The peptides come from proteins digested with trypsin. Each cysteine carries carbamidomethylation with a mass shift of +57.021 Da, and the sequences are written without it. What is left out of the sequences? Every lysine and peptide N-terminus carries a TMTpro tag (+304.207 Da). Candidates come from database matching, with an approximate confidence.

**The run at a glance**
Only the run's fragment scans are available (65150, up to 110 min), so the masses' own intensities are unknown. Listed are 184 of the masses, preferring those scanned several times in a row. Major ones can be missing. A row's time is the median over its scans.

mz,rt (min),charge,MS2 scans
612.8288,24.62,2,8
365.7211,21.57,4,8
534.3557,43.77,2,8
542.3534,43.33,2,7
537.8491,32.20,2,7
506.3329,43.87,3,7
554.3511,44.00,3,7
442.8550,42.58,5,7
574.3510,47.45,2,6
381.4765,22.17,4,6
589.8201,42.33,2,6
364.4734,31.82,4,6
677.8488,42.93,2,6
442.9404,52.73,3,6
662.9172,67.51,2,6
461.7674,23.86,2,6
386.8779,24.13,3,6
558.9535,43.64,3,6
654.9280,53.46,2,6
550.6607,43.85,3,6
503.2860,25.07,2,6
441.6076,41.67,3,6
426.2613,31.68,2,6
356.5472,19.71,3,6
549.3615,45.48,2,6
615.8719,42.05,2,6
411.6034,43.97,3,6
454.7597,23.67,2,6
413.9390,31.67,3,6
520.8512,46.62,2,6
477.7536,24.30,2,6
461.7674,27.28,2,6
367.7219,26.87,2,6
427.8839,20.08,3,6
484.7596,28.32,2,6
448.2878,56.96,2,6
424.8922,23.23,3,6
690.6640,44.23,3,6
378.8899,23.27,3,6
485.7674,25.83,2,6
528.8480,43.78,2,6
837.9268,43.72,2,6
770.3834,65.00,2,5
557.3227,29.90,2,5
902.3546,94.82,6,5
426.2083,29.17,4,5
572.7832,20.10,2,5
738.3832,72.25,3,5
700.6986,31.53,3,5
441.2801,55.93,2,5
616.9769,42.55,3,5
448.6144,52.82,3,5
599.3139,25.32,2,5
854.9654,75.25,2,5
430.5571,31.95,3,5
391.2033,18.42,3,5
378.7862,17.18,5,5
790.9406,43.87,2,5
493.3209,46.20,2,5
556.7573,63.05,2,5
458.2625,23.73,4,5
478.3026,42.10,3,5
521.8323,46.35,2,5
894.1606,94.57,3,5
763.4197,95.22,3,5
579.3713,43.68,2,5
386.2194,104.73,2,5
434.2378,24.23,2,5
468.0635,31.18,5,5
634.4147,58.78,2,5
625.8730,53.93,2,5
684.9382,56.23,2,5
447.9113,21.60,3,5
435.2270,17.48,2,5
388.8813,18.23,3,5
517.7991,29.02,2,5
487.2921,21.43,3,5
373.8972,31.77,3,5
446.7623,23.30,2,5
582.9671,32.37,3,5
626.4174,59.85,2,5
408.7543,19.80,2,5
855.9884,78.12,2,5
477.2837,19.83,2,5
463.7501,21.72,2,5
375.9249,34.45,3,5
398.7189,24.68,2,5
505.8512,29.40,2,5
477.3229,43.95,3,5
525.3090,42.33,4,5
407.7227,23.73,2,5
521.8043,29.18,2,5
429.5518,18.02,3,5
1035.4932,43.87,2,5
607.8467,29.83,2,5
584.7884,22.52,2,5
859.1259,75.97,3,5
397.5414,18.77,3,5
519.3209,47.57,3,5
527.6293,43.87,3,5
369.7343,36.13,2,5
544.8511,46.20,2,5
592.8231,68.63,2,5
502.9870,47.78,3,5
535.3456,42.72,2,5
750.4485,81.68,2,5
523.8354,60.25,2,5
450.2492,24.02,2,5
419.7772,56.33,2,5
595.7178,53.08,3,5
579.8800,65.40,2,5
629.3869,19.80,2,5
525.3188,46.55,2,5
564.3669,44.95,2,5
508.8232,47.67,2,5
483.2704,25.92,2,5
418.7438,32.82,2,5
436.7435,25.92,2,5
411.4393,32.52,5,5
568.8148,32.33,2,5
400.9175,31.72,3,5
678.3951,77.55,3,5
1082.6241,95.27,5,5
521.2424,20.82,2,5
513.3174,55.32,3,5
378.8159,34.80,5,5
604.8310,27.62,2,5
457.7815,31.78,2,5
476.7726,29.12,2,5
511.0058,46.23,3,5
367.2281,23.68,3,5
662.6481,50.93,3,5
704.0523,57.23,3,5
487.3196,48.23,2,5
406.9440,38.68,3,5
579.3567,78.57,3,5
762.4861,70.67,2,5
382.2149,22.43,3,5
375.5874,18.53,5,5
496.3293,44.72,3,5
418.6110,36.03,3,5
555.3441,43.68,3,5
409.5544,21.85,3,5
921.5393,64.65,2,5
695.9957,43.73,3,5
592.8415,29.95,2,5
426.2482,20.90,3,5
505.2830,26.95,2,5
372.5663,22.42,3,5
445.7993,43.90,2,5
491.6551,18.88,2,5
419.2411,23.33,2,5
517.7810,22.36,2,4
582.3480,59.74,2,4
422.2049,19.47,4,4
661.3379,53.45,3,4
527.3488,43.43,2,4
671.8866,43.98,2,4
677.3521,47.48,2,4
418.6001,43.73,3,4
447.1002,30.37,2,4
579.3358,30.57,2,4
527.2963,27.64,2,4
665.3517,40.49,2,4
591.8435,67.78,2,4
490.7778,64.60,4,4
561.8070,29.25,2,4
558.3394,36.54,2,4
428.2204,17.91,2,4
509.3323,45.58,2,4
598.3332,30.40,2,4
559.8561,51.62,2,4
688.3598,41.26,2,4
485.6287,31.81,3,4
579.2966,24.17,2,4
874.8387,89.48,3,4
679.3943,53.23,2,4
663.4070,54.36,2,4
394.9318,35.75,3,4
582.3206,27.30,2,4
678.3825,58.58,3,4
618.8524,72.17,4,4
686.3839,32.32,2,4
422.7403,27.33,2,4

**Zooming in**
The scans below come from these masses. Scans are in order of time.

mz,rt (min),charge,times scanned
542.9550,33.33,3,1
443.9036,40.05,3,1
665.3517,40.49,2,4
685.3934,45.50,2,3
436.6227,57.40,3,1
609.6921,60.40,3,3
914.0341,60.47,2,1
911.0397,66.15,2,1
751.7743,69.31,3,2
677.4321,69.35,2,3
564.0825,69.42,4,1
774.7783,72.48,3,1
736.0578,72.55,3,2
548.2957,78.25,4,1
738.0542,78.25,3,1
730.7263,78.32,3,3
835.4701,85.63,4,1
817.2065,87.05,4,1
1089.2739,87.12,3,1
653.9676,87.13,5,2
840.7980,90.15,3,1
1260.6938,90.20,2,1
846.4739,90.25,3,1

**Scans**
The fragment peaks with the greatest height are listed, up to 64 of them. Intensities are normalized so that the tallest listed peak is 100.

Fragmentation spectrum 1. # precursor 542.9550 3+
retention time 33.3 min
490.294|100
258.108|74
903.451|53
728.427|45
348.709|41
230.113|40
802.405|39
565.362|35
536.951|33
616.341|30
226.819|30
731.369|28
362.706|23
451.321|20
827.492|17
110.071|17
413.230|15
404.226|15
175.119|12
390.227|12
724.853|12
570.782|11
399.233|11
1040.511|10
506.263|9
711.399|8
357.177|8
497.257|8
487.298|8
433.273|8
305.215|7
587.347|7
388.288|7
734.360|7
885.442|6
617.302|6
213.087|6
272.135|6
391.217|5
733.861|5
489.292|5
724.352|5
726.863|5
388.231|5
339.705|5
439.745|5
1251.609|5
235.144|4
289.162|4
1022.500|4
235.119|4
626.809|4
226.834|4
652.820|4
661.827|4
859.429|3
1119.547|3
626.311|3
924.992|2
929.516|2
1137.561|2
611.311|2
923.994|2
Putative IDs: {"AGGPHTADEVVNR": 0.99}
Interpreted peaks:
110.071 → imm H
175.119 → y1
235.119 → internal-PH
272.135 → y2-NH3
289.162 → y2
305.215 → cleaved tag
362.706 → b5++
388.231 → y3
404.226 → b6-H2O++
413.230 → b6++
433.273 → b2
439.745 → b7-H2O++
487.298 → y4
490.294 → b3
497.257 → b8-H2O++
506.263 → b8++
536.951 → parent-H2O+++
570.782 → b9++
587.347 → b4
611.311 → b10-H2O++
616.341 → y5
617.302 → y12-H2O++
626.311 → y12++
626.809 → y12++ iso1
731.369 → y6
802.405 → y7
885.442 → y8-H2O
903.451 → y8
1022.500 → y9-H2O
1040.511 → y9
1119.547 → y10-H2O
1137.561 → y10
1251.609 → y12

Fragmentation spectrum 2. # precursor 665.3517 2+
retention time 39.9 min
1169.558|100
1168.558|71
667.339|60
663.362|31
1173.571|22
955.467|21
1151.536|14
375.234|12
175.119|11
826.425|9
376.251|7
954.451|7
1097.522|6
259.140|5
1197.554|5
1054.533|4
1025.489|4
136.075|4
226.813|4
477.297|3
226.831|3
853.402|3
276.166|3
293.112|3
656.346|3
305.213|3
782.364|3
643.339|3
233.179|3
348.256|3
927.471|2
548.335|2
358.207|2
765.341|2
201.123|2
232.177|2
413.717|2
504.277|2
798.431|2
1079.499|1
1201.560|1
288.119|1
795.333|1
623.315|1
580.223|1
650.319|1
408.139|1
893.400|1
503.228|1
Putative IDs: {"ATADYEVTR": 0.99}
Interpreted peaks:
136.075 → imm Y
175.119 → y1
201.123 → internal-VT
259.140 → y2-NH3
276.166 → y2
288.119 → internal-TAD
293.112 → internal-YE
305.213 → cleaved tag
348.256 → a1
358.207 → y3-NH3
375.234 → y3
376.251 → b1
408.139 → internal-DYE
477.297 → b2
504.277 → y4
548.335 → b3
650.319 → y5-NH3
656.346 → parent-H2O++
663.362 → b4
667.339 → y5
765.341 → y6-NH3
782.364 → y6
798.431 → a5
826.425 → b5
853.402 → y7
927.471 → a6
954.451 → y8
955.467 → b6
1054.533 → b7

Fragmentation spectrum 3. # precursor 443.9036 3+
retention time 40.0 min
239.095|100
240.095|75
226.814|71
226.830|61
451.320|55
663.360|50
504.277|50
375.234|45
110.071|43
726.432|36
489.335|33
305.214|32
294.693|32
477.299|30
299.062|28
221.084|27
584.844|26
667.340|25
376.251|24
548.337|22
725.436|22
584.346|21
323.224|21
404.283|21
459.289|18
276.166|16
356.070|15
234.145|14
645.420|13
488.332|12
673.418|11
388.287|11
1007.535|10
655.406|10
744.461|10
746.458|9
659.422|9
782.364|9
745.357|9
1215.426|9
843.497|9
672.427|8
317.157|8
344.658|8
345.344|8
The same neutral mass as scan 2, in a different charge state and at about the same time. Recurring here: that scan's b2, b3, b4, y2, y3, y4, y5 and y6.
Putative IDs: {"ATADYEVTR": 0.99}
Interpreted peaks:
276.166 → y2
305.214 → cleaved tag
375.234 → y3
376.251 → b1
459.289 → b2-H2O
477.299 → b2
504.277 → y4
548.337 → b3
663.360 → b4
667.340 → y5
782.364 → y6

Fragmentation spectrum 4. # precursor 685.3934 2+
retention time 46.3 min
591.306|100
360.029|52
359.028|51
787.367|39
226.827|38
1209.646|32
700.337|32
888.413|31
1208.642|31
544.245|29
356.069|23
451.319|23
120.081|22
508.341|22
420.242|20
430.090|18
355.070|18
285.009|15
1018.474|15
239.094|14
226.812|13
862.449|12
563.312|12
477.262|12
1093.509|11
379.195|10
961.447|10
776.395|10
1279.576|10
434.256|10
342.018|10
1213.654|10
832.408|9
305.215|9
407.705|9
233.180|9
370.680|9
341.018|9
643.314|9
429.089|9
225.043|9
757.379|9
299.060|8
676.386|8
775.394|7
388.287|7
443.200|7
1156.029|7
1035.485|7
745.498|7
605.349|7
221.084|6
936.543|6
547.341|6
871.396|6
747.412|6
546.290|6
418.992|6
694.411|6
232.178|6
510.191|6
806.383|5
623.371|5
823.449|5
Putative IDs: {"ELEAN[Deamidated]GK": 0.90}
Interpreted peaks:
305.215 → cleaved tag
434.256 → b1
451.319 → y1
508.341 → y2
547.341 → b2
623.371 → y3
676.386 → b3
694.411 → y4
747.412 → b4
823.449 → y5
862.449 → b5
936.543 → y6

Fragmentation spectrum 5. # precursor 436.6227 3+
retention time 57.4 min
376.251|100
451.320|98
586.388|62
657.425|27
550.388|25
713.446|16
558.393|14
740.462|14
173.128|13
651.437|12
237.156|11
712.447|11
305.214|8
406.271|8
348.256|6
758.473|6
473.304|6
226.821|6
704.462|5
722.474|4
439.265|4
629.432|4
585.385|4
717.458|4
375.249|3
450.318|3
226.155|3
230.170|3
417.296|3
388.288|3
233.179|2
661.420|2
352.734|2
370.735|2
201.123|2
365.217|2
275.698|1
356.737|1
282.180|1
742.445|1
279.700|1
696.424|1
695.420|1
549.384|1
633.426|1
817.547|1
Putative IDs: {"APLATVK": 0.99}
Interpreted peaks:
173.128 → internal-TV-CO
201.123 → internal-TV
275.698 → y2++
282.180 → internal-PLA
305.214 → cleaved tag
348.256 → a1
352.734 → y4-H2O++
376.251 → b1
451.320 → y1
473.304 → b2
550.388 → y2
558.393 → a3
586.388 → b3
629.432 → a4
633.426 → y3-H2O
651.437 → y3
657.425 → b4
704.462 → y4-H2O
722.474 → y4
740.462 → b5-H2O
758.473 → b5
817.547 → y5-H2O

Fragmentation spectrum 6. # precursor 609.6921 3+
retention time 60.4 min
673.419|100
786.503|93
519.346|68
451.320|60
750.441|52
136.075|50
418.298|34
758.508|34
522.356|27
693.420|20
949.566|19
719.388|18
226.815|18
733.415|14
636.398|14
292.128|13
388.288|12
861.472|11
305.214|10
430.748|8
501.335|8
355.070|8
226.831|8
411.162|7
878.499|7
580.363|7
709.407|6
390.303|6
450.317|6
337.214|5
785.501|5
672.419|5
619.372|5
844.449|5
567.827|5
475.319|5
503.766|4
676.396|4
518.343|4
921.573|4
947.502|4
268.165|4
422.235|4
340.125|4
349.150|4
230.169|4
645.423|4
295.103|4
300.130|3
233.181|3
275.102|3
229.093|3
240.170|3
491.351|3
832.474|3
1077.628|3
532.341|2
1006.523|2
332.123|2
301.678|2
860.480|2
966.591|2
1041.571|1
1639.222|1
Putative IDs: {"LTPGIYQGGNAK": 0.99}
Interpreted peaks:
136.075 → imm Y
229.093 → internal-GGN
268.165 → internal-PGI
292.128 → internal-YQ
300.130 → internal-GGNA
305.214 → cleaved tag
349.150 → internal-YQG
390.303 → a1
418.298 → b1
451.320 → y1
491.351 → a2
501.335 → b2-H2O
519.346 → b2
522.356 → y2
619.372 → y3-NH3
636.398 → y3
645.423 → a4
673.419 → b4
676.396 → y4-NH3
693.420 → y4
733.415 → y5-NH3
750.441 → y5
758.508 → a5
786.503 → b5
861.472 → y6-NH3
878.499 → y6
921.573 → a6
949.566 → b6
1041.571 → y7
1077.628 → b7
Probable second peptide in the scan: EGLDLDTAEEK (3+), giving y2 580.363, y3 709.407, b4 719.388, b5 832.474, b6 947.502

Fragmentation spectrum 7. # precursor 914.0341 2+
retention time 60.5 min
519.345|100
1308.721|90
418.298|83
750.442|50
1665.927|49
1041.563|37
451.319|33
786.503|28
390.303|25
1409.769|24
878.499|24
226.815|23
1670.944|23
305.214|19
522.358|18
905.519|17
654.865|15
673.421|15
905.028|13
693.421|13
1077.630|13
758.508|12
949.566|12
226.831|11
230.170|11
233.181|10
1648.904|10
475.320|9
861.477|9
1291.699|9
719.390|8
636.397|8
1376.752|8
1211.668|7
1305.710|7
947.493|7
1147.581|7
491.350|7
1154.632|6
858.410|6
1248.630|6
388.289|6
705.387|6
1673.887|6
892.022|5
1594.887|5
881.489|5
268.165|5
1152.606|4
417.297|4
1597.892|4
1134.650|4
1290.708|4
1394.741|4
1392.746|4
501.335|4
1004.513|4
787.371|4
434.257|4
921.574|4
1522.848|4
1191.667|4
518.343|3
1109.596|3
Same neutral mass as scan 6, at another charge and at about the same time. Recurring here: scan 6's b7, y1, y2, y3, y4, y5, y6 and y7.
Putative IDs: {"LTPGIYQGGNAK": 0.99}
Interpreted peaks:
268.165 → internal-PGI
305.214 → cleaved tag
390.303 → a1
418.298 → b1
451.319 → y1
491.350 → a2
501.335 → b2-H2O
519.345 → b2
522.358 → y2
636.397 → y3
654.865 → y10++
673.421 → b4
693.421 → y4
705.387 → y11++
750.442 → y5
758.508 → a5
786.503 → b5
861.477 → y6-NH3
878.499 → y6
905.028 → parent-H2O++
905.519 → parent-NH3++
921.574 → a6
949.566 → b6
1041.563 → y7
1077.630 → b7
1134.650 → b8
1191.667 → b9
1211.668 → y9
1291.699 → y10-NH3
1305.710 → b10
1308.721 → y10
1376.752 → b11
1392.746 → y11-NH3
1409.769 → y11
Probable second peptide in the scan: EGLDLDTAEEK (2+), giving b4 719.390, y5 881.489, b6 947.493, y7 1109.596, b9 1248.630

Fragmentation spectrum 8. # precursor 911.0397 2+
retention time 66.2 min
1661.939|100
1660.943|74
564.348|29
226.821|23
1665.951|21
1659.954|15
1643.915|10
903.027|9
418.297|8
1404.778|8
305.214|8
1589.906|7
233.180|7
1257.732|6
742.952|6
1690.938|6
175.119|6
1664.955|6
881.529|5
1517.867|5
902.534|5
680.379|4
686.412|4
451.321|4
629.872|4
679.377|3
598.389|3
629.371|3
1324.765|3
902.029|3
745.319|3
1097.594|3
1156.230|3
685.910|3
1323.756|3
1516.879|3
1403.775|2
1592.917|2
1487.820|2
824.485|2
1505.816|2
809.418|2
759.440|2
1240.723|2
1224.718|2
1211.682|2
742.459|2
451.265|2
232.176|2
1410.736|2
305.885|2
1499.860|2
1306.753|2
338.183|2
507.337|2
Putative IDs: {"LYKEDLIYR": 0.99}
Interpreted peaks:
175.119 → y1
305.214 → cleaved tag
338.183 → y2
418.297 → b1
451.265 → y3
564.348 → y4
629.371 → b5++
629.872 → b5++ iso1
679.377 → y5
685.910 → b6++
686.412 → b6++ iso1
742.459 → b7++
902.029 → parent-H2O++
902.534 → parent-NH3++
1240.723 → y7
1257.732 → b5
1403.775 → y8

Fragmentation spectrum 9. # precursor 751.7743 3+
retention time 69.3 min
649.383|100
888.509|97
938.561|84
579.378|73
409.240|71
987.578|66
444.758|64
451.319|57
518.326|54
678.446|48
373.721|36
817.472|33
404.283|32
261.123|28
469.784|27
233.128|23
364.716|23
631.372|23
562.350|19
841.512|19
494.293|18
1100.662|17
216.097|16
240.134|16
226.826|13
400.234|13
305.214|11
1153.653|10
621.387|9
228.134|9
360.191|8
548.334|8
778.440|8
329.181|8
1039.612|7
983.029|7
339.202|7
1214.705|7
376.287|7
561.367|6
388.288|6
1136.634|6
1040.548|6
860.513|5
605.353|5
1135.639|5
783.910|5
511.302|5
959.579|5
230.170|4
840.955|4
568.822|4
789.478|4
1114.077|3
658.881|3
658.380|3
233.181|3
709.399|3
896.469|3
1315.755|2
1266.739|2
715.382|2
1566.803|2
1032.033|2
Putative IDs: {"VSGTPAAVINTPYVQK": 0.99}
Interpreted peaks:
216.097 → internal-NT
228.134 → internal-IN
233.128 → internal-PY-CO
240.134 → internal-PAA
261.123 → internal-PY
305.214 → cleaved tag
329.181 → internal-INT
339.202 → internal-PAAV
360.191 → internal-PYV
376.287 → a1
404.283 → b1
451.319 → y1
469.784 → y5++
511.302 → y6-H2O++
548.334 → b3
561.367 → y2-H2O
562.350 → y2-NH3
568.822 → y7-NH3++
579.378 → y2
621.387 → a4
631.372 → b4-H2O
649.383 → b4
678.446 → y3
789.478 → a6
817.472 → b6
841.512 → y4
860.513 → a7
888.509 → b7
938.561 → y5
959.579 → a8
987.578 → b8
1039.612 → y6
1100.662 → b9
1135.639 → y7-H2O
1136.634 → y7-NH3
1153.653 → y7
1214.705 → b10
1266.739 → y8
1315.755 → b11

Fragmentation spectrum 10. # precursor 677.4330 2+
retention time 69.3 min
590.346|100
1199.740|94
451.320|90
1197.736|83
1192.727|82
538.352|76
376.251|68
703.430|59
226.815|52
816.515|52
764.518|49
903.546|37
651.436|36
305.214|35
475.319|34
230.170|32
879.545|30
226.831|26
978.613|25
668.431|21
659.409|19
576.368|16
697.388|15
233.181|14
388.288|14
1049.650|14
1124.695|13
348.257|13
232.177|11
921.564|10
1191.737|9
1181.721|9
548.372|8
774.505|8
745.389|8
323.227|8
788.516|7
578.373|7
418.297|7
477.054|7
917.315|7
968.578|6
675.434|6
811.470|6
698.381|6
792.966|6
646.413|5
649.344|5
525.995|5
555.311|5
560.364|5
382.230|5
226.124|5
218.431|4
Putative IDs: {"AVDLLSK": 0.99}
Interpreted peaks:
305.214 → cleaved tag
348.257 → a1
376.251 → b1
451.320 → y1
475.319 → b2
538.352 → y2
590.346 → b3
651.436 → y3
668.431 → parent-H2O++
675.434 → a4
703.430 → b4
764.518 → y4
788.516 → a5
816.515 → b5
879.545 → y5
903.546 → b6
978.613 → y6

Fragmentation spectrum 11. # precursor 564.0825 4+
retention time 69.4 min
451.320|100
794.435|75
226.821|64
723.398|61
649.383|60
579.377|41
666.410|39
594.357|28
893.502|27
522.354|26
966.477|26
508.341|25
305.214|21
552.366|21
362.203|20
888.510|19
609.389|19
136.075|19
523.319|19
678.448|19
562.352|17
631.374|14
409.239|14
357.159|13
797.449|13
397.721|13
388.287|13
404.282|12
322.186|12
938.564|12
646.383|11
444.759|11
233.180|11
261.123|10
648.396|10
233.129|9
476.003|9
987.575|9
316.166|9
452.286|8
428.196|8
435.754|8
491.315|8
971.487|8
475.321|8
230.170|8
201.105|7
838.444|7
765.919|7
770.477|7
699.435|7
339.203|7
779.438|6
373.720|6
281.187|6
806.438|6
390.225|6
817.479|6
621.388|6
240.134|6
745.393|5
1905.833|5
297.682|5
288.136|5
The same neutral mass as scan 9, at another charge and at about the same time. Shared peaks include scan 9's b4, b6, b7, b8, y1, y2, y3 and y5.
Putative IDs: {"VSGTPAAVINTPYVQK": 0.99}
Interpreted peaks:
136.075 → imm Y
240.134 → internal-PAA
305.214 → cleaved tag
339.203 → internal-PAAV
404.282 → b1
451.320 → y1
452.286 → internal-PAAVI
491.315 → b2
562.352 → y2-NH3
579.377 → y2
621.388 → a4
631.374 → b4-H2O
649.383 → b4
678.448 → y3
817.479 → b6
888.510 → b7
938.564 → y5
987.575 → b8

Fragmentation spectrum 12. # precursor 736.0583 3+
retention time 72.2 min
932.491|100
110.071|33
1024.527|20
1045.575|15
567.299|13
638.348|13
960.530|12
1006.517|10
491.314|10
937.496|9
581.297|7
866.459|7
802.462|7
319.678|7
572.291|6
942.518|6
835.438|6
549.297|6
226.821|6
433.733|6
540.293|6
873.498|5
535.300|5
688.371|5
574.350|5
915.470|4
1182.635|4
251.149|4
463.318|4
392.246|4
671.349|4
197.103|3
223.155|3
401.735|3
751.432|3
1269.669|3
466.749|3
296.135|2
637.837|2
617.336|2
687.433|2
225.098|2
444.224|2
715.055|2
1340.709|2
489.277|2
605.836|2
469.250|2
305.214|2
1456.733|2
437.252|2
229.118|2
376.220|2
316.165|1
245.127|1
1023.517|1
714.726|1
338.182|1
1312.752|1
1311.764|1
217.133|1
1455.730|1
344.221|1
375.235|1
Putative IDs: {"SVM[Oxidation]IDASHLPFAQNISR": 0.99}
Interpreted peaks:
110.071 → imm H
197.103 → internal-SH-CO
223.155 → internal-HL-CO
225.098 → internal-SH
229.118 → internal-ID
245.127 → y2-NH3
251.149 → internal-HL
296.135 → internal-ASH
305.214 → cleaved tag
316.165 → internal-PFA
338.182 → internal-SHL
375.235 → y3
392.246 → b1
444.224 → internal-PFAQ
463.318 → a2
466.749 → y8++
489.277 → y4
491.314 → b2
572.291 → b8-H2O++
574.350 → b3-CH4SO
581.297 → b8++
617.336 → y5
637.837 → b9++
638.348 → b3
671.349 → y6-NH3
687.433 → b4-CH4SO
688.371 → y6
714.726 → parent-CH4SO+++
715.055 → parent-CH4SO+++ iso1
751.432 → b4
802.462 → b5-CH4SO
835.438 → y7
866.459 → b5
873.498 → b6-CH4SO
915.470 → y8-NH3
932.491 → y8
937.496 → b6
960.530 → b7-CH4SO
1006.517 → b7-H2O
1024.527 → b7
1045.575 → y9
1182.635 → y10
1269.669 → y11
1340.709 → y12
1455.730 → y13
1456.733 → y13 iso1

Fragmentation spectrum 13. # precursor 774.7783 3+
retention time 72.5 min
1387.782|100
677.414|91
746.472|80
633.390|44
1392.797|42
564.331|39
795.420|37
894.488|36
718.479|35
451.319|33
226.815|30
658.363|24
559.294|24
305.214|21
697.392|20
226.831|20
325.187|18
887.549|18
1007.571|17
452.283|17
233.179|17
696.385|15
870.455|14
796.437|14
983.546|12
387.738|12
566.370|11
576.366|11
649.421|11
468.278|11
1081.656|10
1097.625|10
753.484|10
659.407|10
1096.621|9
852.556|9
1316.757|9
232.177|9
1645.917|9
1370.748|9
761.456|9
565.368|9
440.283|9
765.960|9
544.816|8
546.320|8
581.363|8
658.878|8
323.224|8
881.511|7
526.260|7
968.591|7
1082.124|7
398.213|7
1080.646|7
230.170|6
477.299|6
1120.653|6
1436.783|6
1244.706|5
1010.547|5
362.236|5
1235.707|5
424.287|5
Putative IDs: {"TASIPINSNLIVHVGNNVR": 0.99}
Interpreted peaks:
305.214 → cleaved tag
325.187 → internal-PIN
398.213 → y7++
440.283 → internal-NLIV
477.299 → b2
526.260 → internal-PINSN
546.320 → b3-H2O
559.294 → y5
564.331 → b3
649.421 → a4
658.363 → y6
659.407 → b4-H2O
677.414 → b4
795.420 → y7
887.549 → b6
894.488 → y8
1007.571 → y9
1120.653 → y10
1645.917 → y15

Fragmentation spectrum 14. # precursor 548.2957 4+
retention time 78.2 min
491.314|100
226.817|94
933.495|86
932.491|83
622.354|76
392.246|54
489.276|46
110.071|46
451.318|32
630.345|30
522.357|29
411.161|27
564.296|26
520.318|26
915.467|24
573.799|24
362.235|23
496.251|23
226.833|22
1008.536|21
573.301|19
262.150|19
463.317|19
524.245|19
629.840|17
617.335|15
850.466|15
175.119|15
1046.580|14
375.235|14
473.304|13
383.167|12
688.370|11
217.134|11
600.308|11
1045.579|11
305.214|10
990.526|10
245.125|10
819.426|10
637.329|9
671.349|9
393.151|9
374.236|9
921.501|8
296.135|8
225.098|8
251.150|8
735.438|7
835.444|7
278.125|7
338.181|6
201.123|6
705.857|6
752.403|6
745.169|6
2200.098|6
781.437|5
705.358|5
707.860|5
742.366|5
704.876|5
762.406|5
Compared with scan 12, this peptide measures about 16.00 Da lighter. Shared peaks include scan 12's b2, y3, y4, y5, y6, y7, y8 and y9. Moved by the same mass: scan 12's b3 to 622.354, b4 to 735.438, b5 to 850.466, b6 to 921.501, b7 to 1008.536.
Putative IDs: {"SVMIDASHLPFAQNISR": 0.99}
Interpreted peaks:
110.071 → imm H
175.119 → y1
201.123 → internal-IS
225.098 → internal-SH
245.125 → y2-NH3
251.150 → internal-HL
262.150 → y2
278.125 → internal-ASH-H2O
296.135 → internal-ASH
305.214 → cleaved tag
338.181 → internal-SHL
375.235 → y3
392.246 → b1
411.161 → internal-DASH
463.317 → a2
473.304 → b2-H2O
489.276 → y4
491.314 → b2
564.296 → b8-H2O++
573.301 → b8++
573.799 → b8++ iso1
600.308 → y16+++
617.335 → y5
622.354 → b3
629.840 → b9++
671.349 → y6-NH3
688.370 → y6
735.438 → b4
835.444 → y7
850.466 → b5
915.467 → y8-NH3
921.501 → b6
932.491 → y8
933.495 → y8 iso1
990.526 → b7-H2O
1008.536 → b7
1045.579 → y9

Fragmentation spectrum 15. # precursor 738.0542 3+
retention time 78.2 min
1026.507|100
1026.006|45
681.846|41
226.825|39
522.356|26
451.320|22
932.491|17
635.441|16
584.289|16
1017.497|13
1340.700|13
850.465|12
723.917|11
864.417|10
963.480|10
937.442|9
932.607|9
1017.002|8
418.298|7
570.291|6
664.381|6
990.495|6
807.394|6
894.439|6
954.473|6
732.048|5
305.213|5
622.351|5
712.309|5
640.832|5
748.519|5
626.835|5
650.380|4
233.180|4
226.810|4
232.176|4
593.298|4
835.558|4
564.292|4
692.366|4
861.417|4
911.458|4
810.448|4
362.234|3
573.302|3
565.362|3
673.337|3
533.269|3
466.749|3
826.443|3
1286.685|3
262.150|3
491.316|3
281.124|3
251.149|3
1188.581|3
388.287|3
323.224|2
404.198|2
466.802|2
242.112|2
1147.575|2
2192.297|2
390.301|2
Putative IDs: {"SVMIDASHLPFAQNISR with a sodium ion in place of a proton (+21.982 Da); the site is not settled": 0.35}
Interpreted peaks:
262.150 → y2
305.213 → cleaved tag
466.749 → y8++
491.316 → b2
584.289 → b8++
622.351 → b3
640.832 → b9++
732.048 → parent-H2O+++
861.417 → y15++
932.491 → y8
1340.700 → y12

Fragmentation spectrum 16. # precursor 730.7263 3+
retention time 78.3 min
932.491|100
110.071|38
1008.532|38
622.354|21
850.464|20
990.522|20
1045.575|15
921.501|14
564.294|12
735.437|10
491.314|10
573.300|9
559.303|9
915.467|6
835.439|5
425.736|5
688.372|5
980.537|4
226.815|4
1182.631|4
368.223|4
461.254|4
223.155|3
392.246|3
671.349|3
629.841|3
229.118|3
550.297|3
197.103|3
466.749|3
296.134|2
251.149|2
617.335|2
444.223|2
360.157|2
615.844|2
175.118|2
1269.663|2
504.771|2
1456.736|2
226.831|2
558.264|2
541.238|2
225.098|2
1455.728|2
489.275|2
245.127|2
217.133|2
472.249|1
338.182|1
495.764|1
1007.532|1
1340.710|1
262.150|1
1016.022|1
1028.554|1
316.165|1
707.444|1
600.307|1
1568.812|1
The same neutral mass as scan 14, in a different charge state and at about the same time. Shared peaks include scan 14's y1, y2, y4, y5, y6, y7, y8 and y9.
Putative IDs: {"SVMIDASHLPFAQNISR": 0.99}
Interpreted peaks:
110.071 → imm H
175.118 → y1
197.103 → internal-SH-CO
223.155 → internal-HL-CO
225.098 → internal-SH
229.118 → internal-ID
245.127 → y2-NH3
251.149 → internal-HL
262.150 → y2
296.134 → internal-ASH
316.165 → internal-PFA
338.182 → internal-SHL
360.157 → internal-MID
392.246 → b1
444.223 → internal-PFAQ
466.749 → y8++
472.249 → y4-NH3
489.275 → y4
491.314 → b2
558.264 → internal-PFAQN
564.294 → b8-H2O++
573.300 → b8++
600.307 → y5-NH3
617.335 → y5
622.354 → b3
629.841 → b9++
671.349 → y6-NH3
688.372 → y6
707.444 → a4
735.437 → b4
835.439 → y7
850.464 → b5
915.467 → y8-NH3
921.501 → b6
932.491 → y8
980.537 → a7
990.522 → b7-H2O
1008.532 → b7
1028.554 → y9-NH3
1045.575 → y9
1182.631 → y10
1269.663 → y11
1340.710 → y12
1455.728 → y13
1456.736 → y13 iso1
1568.812 → y14

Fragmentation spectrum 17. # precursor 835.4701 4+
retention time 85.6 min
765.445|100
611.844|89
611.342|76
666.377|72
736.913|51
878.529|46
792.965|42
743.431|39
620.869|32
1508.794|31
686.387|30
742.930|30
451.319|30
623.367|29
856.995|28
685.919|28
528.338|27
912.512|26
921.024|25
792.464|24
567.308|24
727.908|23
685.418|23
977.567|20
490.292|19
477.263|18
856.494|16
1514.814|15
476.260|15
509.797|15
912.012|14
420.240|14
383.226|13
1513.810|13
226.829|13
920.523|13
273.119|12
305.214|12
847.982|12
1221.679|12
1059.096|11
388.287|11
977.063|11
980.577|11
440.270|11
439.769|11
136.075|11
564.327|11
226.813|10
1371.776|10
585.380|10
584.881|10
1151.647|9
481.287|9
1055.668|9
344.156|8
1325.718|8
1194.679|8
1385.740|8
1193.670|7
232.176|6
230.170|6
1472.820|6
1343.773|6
Putative IDs: {"DFVVLTGNAYLQQVDSNIKGDK with an M+2 precursor": 0.95}
Interpreted peaks:
136.075 → imm Y
273.119 → internal-TGN
305.214 → cleaved tag
344.156 → internal-TGNA
420.240 → b1
451.319 → y1
528.338 → y4++
567.308 → b2
584.881 → y5++
585.380 → y5++ iso1
623.367 → y3
666.377 → b3
685.418 → y7++
685.919 → y7++ iso1
742.930 → y8++
743.431 → y8++ iso1
765.445 → b4
792.464 → y9++
792.965 → y9++ iso1
847.982 → y10-NH3++
856.494 → y10++
856.995 → y10++ iso1
878.529 → b5
912.012 → y11-NH3++
912.512 → y11-NH3++ iso1
920.523 → y11++
921.024 → y11++ iso1
977.063 → y12++
977.567 → y12++ iso1
1055.668 → y4
1221.679 → b9

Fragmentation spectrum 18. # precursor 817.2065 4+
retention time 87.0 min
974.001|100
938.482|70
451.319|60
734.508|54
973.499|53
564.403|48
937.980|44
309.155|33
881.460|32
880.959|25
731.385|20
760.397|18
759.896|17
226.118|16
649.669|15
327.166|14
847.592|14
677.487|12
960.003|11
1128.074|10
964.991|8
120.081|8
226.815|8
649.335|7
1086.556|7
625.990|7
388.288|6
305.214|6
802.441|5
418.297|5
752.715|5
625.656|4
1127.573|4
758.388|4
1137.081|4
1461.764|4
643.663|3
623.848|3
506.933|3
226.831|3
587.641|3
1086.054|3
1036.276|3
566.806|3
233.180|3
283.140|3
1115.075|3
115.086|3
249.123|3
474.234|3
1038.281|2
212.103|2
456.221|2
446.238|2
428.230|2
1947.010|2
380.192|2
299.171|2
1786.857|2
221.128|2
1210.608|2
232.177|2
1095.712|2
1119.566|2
Putative IDs: {"IHYREEITDGLENAPQTFIGLLK": 0.99}
Interpreted peaks:
120.081 → imm F
221.128 → internal-TF-CO
226.118 → internal-PQ
249.123 → internal-TF
283.140 → internal-NAP
305.214 → cleaved tag
309.155 → internal-PQT-H2O
327.166 → internal-PQT
418.297 → b1
451.319 → y1
474.234 → internal-PQTF
506.933 → b10+++
564.403 → y2
566.806 → b6++
587.641 → b12+++
625.656 → b13+++
625.990 → b13+++ iso1
649.335 → b14+++
649.669 → b14+++ iso1
677.487 → y3
731.385 → b9++
734.508 → y4
759.896 → b10++
760.397 → b10++ iso1
847.592 → y5
880.959 → b12++
881.460 → b12++ iso1
937.980 → b13++
938.482 → b13++ iso1
964.991 → b14-NH3++
973.499 → b14++
974.001 → b14++ iso1
1086.054 → b16++
1086.556 → b16++ iso1
1095.712 → y7
1127.573 → b17-H2O++
1128.074 → b17-NH3++
1461.764 → b9

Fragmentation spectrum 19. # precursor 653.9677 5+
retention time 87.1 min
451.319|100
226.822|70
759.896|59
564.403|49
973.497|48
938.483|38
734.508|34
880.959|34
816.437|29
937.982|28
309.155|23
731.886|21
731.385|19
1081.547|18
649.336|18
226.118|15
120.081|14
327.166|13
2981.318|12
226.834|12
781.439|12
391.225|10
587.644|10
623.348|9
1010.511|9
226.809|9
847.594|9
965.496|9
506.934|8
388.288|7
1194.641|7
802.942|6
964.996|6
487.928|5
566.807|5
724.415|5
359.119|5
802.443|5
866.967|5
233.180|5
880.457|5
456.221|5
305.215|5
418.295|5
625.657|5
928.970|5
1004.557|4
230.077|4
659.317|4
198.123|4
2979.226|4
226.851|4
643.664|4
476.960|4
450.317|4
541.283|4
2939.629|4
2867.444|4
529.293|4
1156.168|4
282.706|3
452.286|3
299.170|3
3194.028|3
The same neutral mass as scan 18, in a different charge state and at about the same time. Recurring here: scan 18's b13++, b13+++, b14++, b14+++, y1, y2, y4 and y5.
Putative IDs: {"IHYREEITDGLENAPQTFIGLLK": 0.99}
Interpreted peaks:
120.081 → imm F
198.123 → internal-PQ-CO
226.118 → internal-PQ
282.706 → y2++
305.215 → cleaved tag
309.155 → internal-PQT-H2O
327.166 → internal-PQT
418.295 → b1
451.319 → y1
487.928 → b9+++
506.934 → b10+++
564.403 → y2
566.807 → b6++
587.644 → b12+++
623.348 → b7++
625.657 → b13+++
649.336 → b14+++
731.385 → b9++
731.886 → b9++ iso1
734.508 → y4
759.896 → b10++
816.437 → b11++
847.594 → y5
880.959 → b12++
928.970 → b13-H2O++
937.982 → b13++
938.483 → b13++ iso1
964.996 → b14-NH3++
965.496 → b14-NH3++ iso1
973.497 → b14++

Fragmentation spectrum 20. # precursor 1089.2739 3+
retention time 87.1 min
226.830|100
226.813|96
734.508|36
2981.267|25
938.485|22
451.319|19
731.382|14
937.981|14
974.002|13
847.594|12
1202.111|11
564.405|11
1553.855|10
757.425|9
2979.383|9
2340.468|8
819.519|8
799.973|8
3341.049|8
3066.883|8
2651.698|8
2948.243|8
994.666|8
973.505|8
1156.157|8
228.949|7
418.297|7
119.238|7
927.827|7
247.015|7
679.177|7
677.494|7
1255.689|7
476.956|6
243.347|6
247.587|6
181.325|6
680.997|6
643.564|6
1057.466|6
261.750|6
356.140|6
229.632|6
The same neutral mass as scan 19, at another charge and at about the same time. The peaks in common include scan 19's b1, b9++, b13++, b14++, y1, y2, y4 and y5.
Putative IDs: {"IHYREEITDGLENAPQTFIGLLK": 0.90}
Interpreted peaks:
418.297 → b1
451.319 → y1
564.405 → y2
677.494 → y3
731.382 → b9++
734.508 → y4
847.594 → y5
937.981 → b13++
938.485 → b13++ iso1
973.505 → b14++
974.002 → b14++ iso1
994.666 → y6

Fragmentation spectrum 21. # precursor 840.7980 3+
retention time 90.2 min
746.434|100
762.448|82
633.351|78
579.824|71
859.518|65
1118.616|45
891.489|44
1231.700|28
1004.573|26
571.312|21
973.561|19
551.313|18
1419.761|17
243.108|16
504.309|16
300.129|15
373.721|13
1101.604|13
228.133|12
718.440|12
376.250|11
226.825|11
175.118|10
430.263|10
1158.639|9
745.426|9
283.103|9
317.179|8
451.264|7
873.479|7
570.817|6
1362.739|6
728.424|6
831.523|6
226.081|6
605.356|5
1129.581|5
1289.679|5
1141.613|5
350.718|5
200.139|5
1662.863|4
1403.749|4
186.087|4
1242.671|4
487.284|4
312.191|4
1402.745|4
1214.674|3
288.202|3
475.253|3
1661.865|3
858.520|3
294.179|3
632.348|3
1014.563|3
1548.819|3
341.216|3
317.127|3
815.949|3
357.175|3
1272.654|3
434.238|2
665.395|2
Putative IDs: {"AQELINQGMLNIEPLTYIR": 0.99}
Interpreted peaks:
175.118 → y1
186.087 → internal-QG
200.139 → internal-IN-CO
228.133 → internal-IN
243.108 → internal-NQ
288.202 → y2
294.179 → internal-PLT-H2O
300.129 → internal-NQG
312.191 → internal-PLT
317.127 → internal-QGM
341.216 → internal-LIN
357.175 → internal-NIE
376.250 → b1
434.238 → y3-NH3
451.264 → y3
475.253 → internal-PLTY
487.284 → b2-NH3
504.309 → b2
605.356 → a3
633.351 → b3
665.395 → y5
718.440 → a4
728.424 → b4-H2O
745.426 → y6-NH3
746.434 → b4
762.448 → y6
831.523 → a5
859.518 → b5
873.479 → y7-H2O
891.489 → y7
973.561 → b6
1004.573 → y8
1118.616 → y9
1141.613 → b8-NH3
1158.639 → b8
1214.674 → y10-NH3
1231.700 → y10
1272.654 → b9-NH3
1289.679 → b9
1362.739 → y11
1419.761 → y12
1661.865 → y14
1662.863 → y14 iso1

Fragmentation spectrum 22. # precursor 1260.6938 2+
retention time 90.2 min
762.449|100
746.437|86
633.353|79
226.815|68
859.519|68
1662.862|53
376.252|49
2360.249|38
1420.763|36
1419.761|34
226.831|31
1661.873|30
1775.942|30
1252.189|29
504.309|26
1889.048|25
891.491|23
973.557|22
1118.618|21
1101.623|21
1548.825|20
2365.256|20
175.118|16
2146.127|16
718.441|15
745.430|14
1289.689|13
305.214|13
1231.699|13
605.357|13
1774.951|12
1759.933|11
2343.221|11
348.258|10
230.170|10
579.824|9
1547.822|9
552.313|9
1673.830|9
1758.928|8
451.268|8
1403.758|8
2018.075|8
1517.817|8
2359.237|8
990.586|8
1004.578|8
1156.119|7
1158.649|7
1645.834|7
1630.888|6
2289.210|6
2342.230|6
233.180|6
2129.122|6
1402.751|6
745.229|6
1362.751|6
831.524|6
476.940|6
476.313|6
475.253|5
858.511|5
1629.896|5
Same neutral mass as scan 21, in a different charge state and at about the same time. The peaks in common include scan 21's y6, y7, y8, y9, y10, y11, y12 and y14.
Putative IDs: {"AQELINQGMLNIEPLTYIR": 0.99}
Interpreted peaks:
175.118 → y1
305.214 → cleaved tag
348.258 → a1
376.252 → b1
451.268 → y3
475.253 → internal-PLTY
476.313 → a2
504.309 → b2
552.313 → y4
605.357 → a3
633.353 → b3
718.441 → a4
745.430 → y6-NH3
746.437 → b4
762.449 → y6
831.524 → a5
859.519 → b5
891.491 → y7
973.557 → b6
1004.578 → y8
1101.623 → b7
1118.618 → y9
1158.649 → b8
1231.699 → y10
1252.189 → parent-NH3++
1289.689 → b9
1362.751 → y11
1402.751 → b10
1403.758 → b10 iso1
1419.761 → y12
1420.763 → y12 iso1
1547.822 → y13
1629.896 → b12
1630.888 → b12 iso1
1661.873 → y14
1662.862 → y14 iso1
1758.928 → b13
1759.933 → b13 iso1
1774.951 → y15

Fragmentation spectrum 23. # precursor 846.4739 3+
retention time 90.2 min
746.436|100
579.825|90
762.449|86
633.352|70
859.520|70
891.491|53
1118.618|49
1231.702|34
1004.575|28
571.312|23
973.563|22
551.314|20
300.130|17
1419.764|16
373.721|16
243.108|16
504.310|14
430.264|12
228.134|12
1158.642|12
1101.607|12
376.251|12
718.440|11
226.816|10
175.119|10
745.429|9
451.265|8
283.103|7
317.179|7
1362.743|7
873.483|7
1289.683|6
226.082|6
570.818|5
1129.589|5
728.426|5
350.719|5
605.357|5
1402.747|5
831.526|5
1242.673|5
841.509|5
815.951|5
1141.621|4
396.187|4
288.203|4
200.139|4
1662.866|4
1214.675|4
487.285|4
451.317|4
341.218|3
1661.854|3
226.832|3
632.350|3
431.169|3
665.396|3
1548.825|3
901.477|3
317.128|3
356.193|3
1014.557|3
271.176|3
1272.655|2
Putative IDs: {"AQELINQGM[Oxidation]LNIEPLTYIR with an M+1 precursor": 0.90}
Interpreted peaks:
175.119 → y1
200.139 → internal-IN-CO
228.134 → internal-IN
243.108 → internal-NQ
271.176 → y2-NH3
288.203 → y2
300.130 → internal-NQG
341.218 → internal-LIN
356.193 → internal-INQ
376.251 → b1
451.265 → y3
487.285 → b2-NH3
504.310 → b2
605.357 → a3
633.352 → b3
665.396 → y5
718.440 → a4
728.426 → b4-H2O
745.429 → y6-NH3
746.436 → b4
762.449 → y6
831.526 → a5
841.509 → b5-H2O
859.520 → b5
873.483 → y7-H2O
891.491 → y7
973.563 → b6
1004.575 → y8
1118.618 → y9
1141.621 → b8-NH3
1158.642 → b8
1214.675 → y10-NH3
1231.702 → y10

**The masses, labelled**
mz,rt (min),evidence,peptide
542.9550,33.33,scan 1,AGGPHTADEVVNR
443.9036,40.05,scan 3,ATADYEVTR
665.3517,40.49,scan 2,ATADYEVTR
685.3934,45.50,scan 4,ELEAN[Deamidated]GK
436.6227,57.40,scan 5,APLATVK
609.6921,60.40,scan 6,LTPGIYQGGNAK
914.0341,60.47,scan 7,LTPGIYQGGNAK
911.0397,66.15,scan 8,LYKEDLIYR
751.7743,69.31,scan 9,VSGTPAAVINTPYVQK
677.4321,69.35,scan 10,AVDLLSK
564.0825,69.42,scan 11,VSGTPAAVINTPYVQK
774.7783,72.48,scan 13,TASIPINSNLIVHVGNNVR
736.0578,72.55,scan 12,SVM[Oxidation]IDASHLPFAQNISR
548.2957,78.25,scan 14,SVMIDASHLPFAQNISR
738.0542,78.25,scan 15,"SVMIDASHLPFAQNISR plus a sodium ion in place of a proton (+21.982 Da), site not determined (only a guess)"
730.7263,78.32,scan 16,SVMIDASHLPFAQNISR
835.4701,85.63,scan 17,DFVVLTGNAYLQQVDSNIKGDK with an M+2 precursor
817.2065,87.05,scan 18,IHYREEITDGLENAPQTFIGLLK
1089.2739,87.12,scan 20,IHYREEITDGLENAPQTFIGLLK
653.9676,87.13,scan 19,IHYREEITDGLENAPQTFIGLLK
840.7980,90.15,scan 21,AQELINQGMLNIEPLTYIR
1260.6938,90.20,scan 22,AQELINQGMLNIEPLTYIR
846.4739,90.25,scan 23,AQELINQGM[Oxidation]LNIEPLTYIR with an M+1 precursor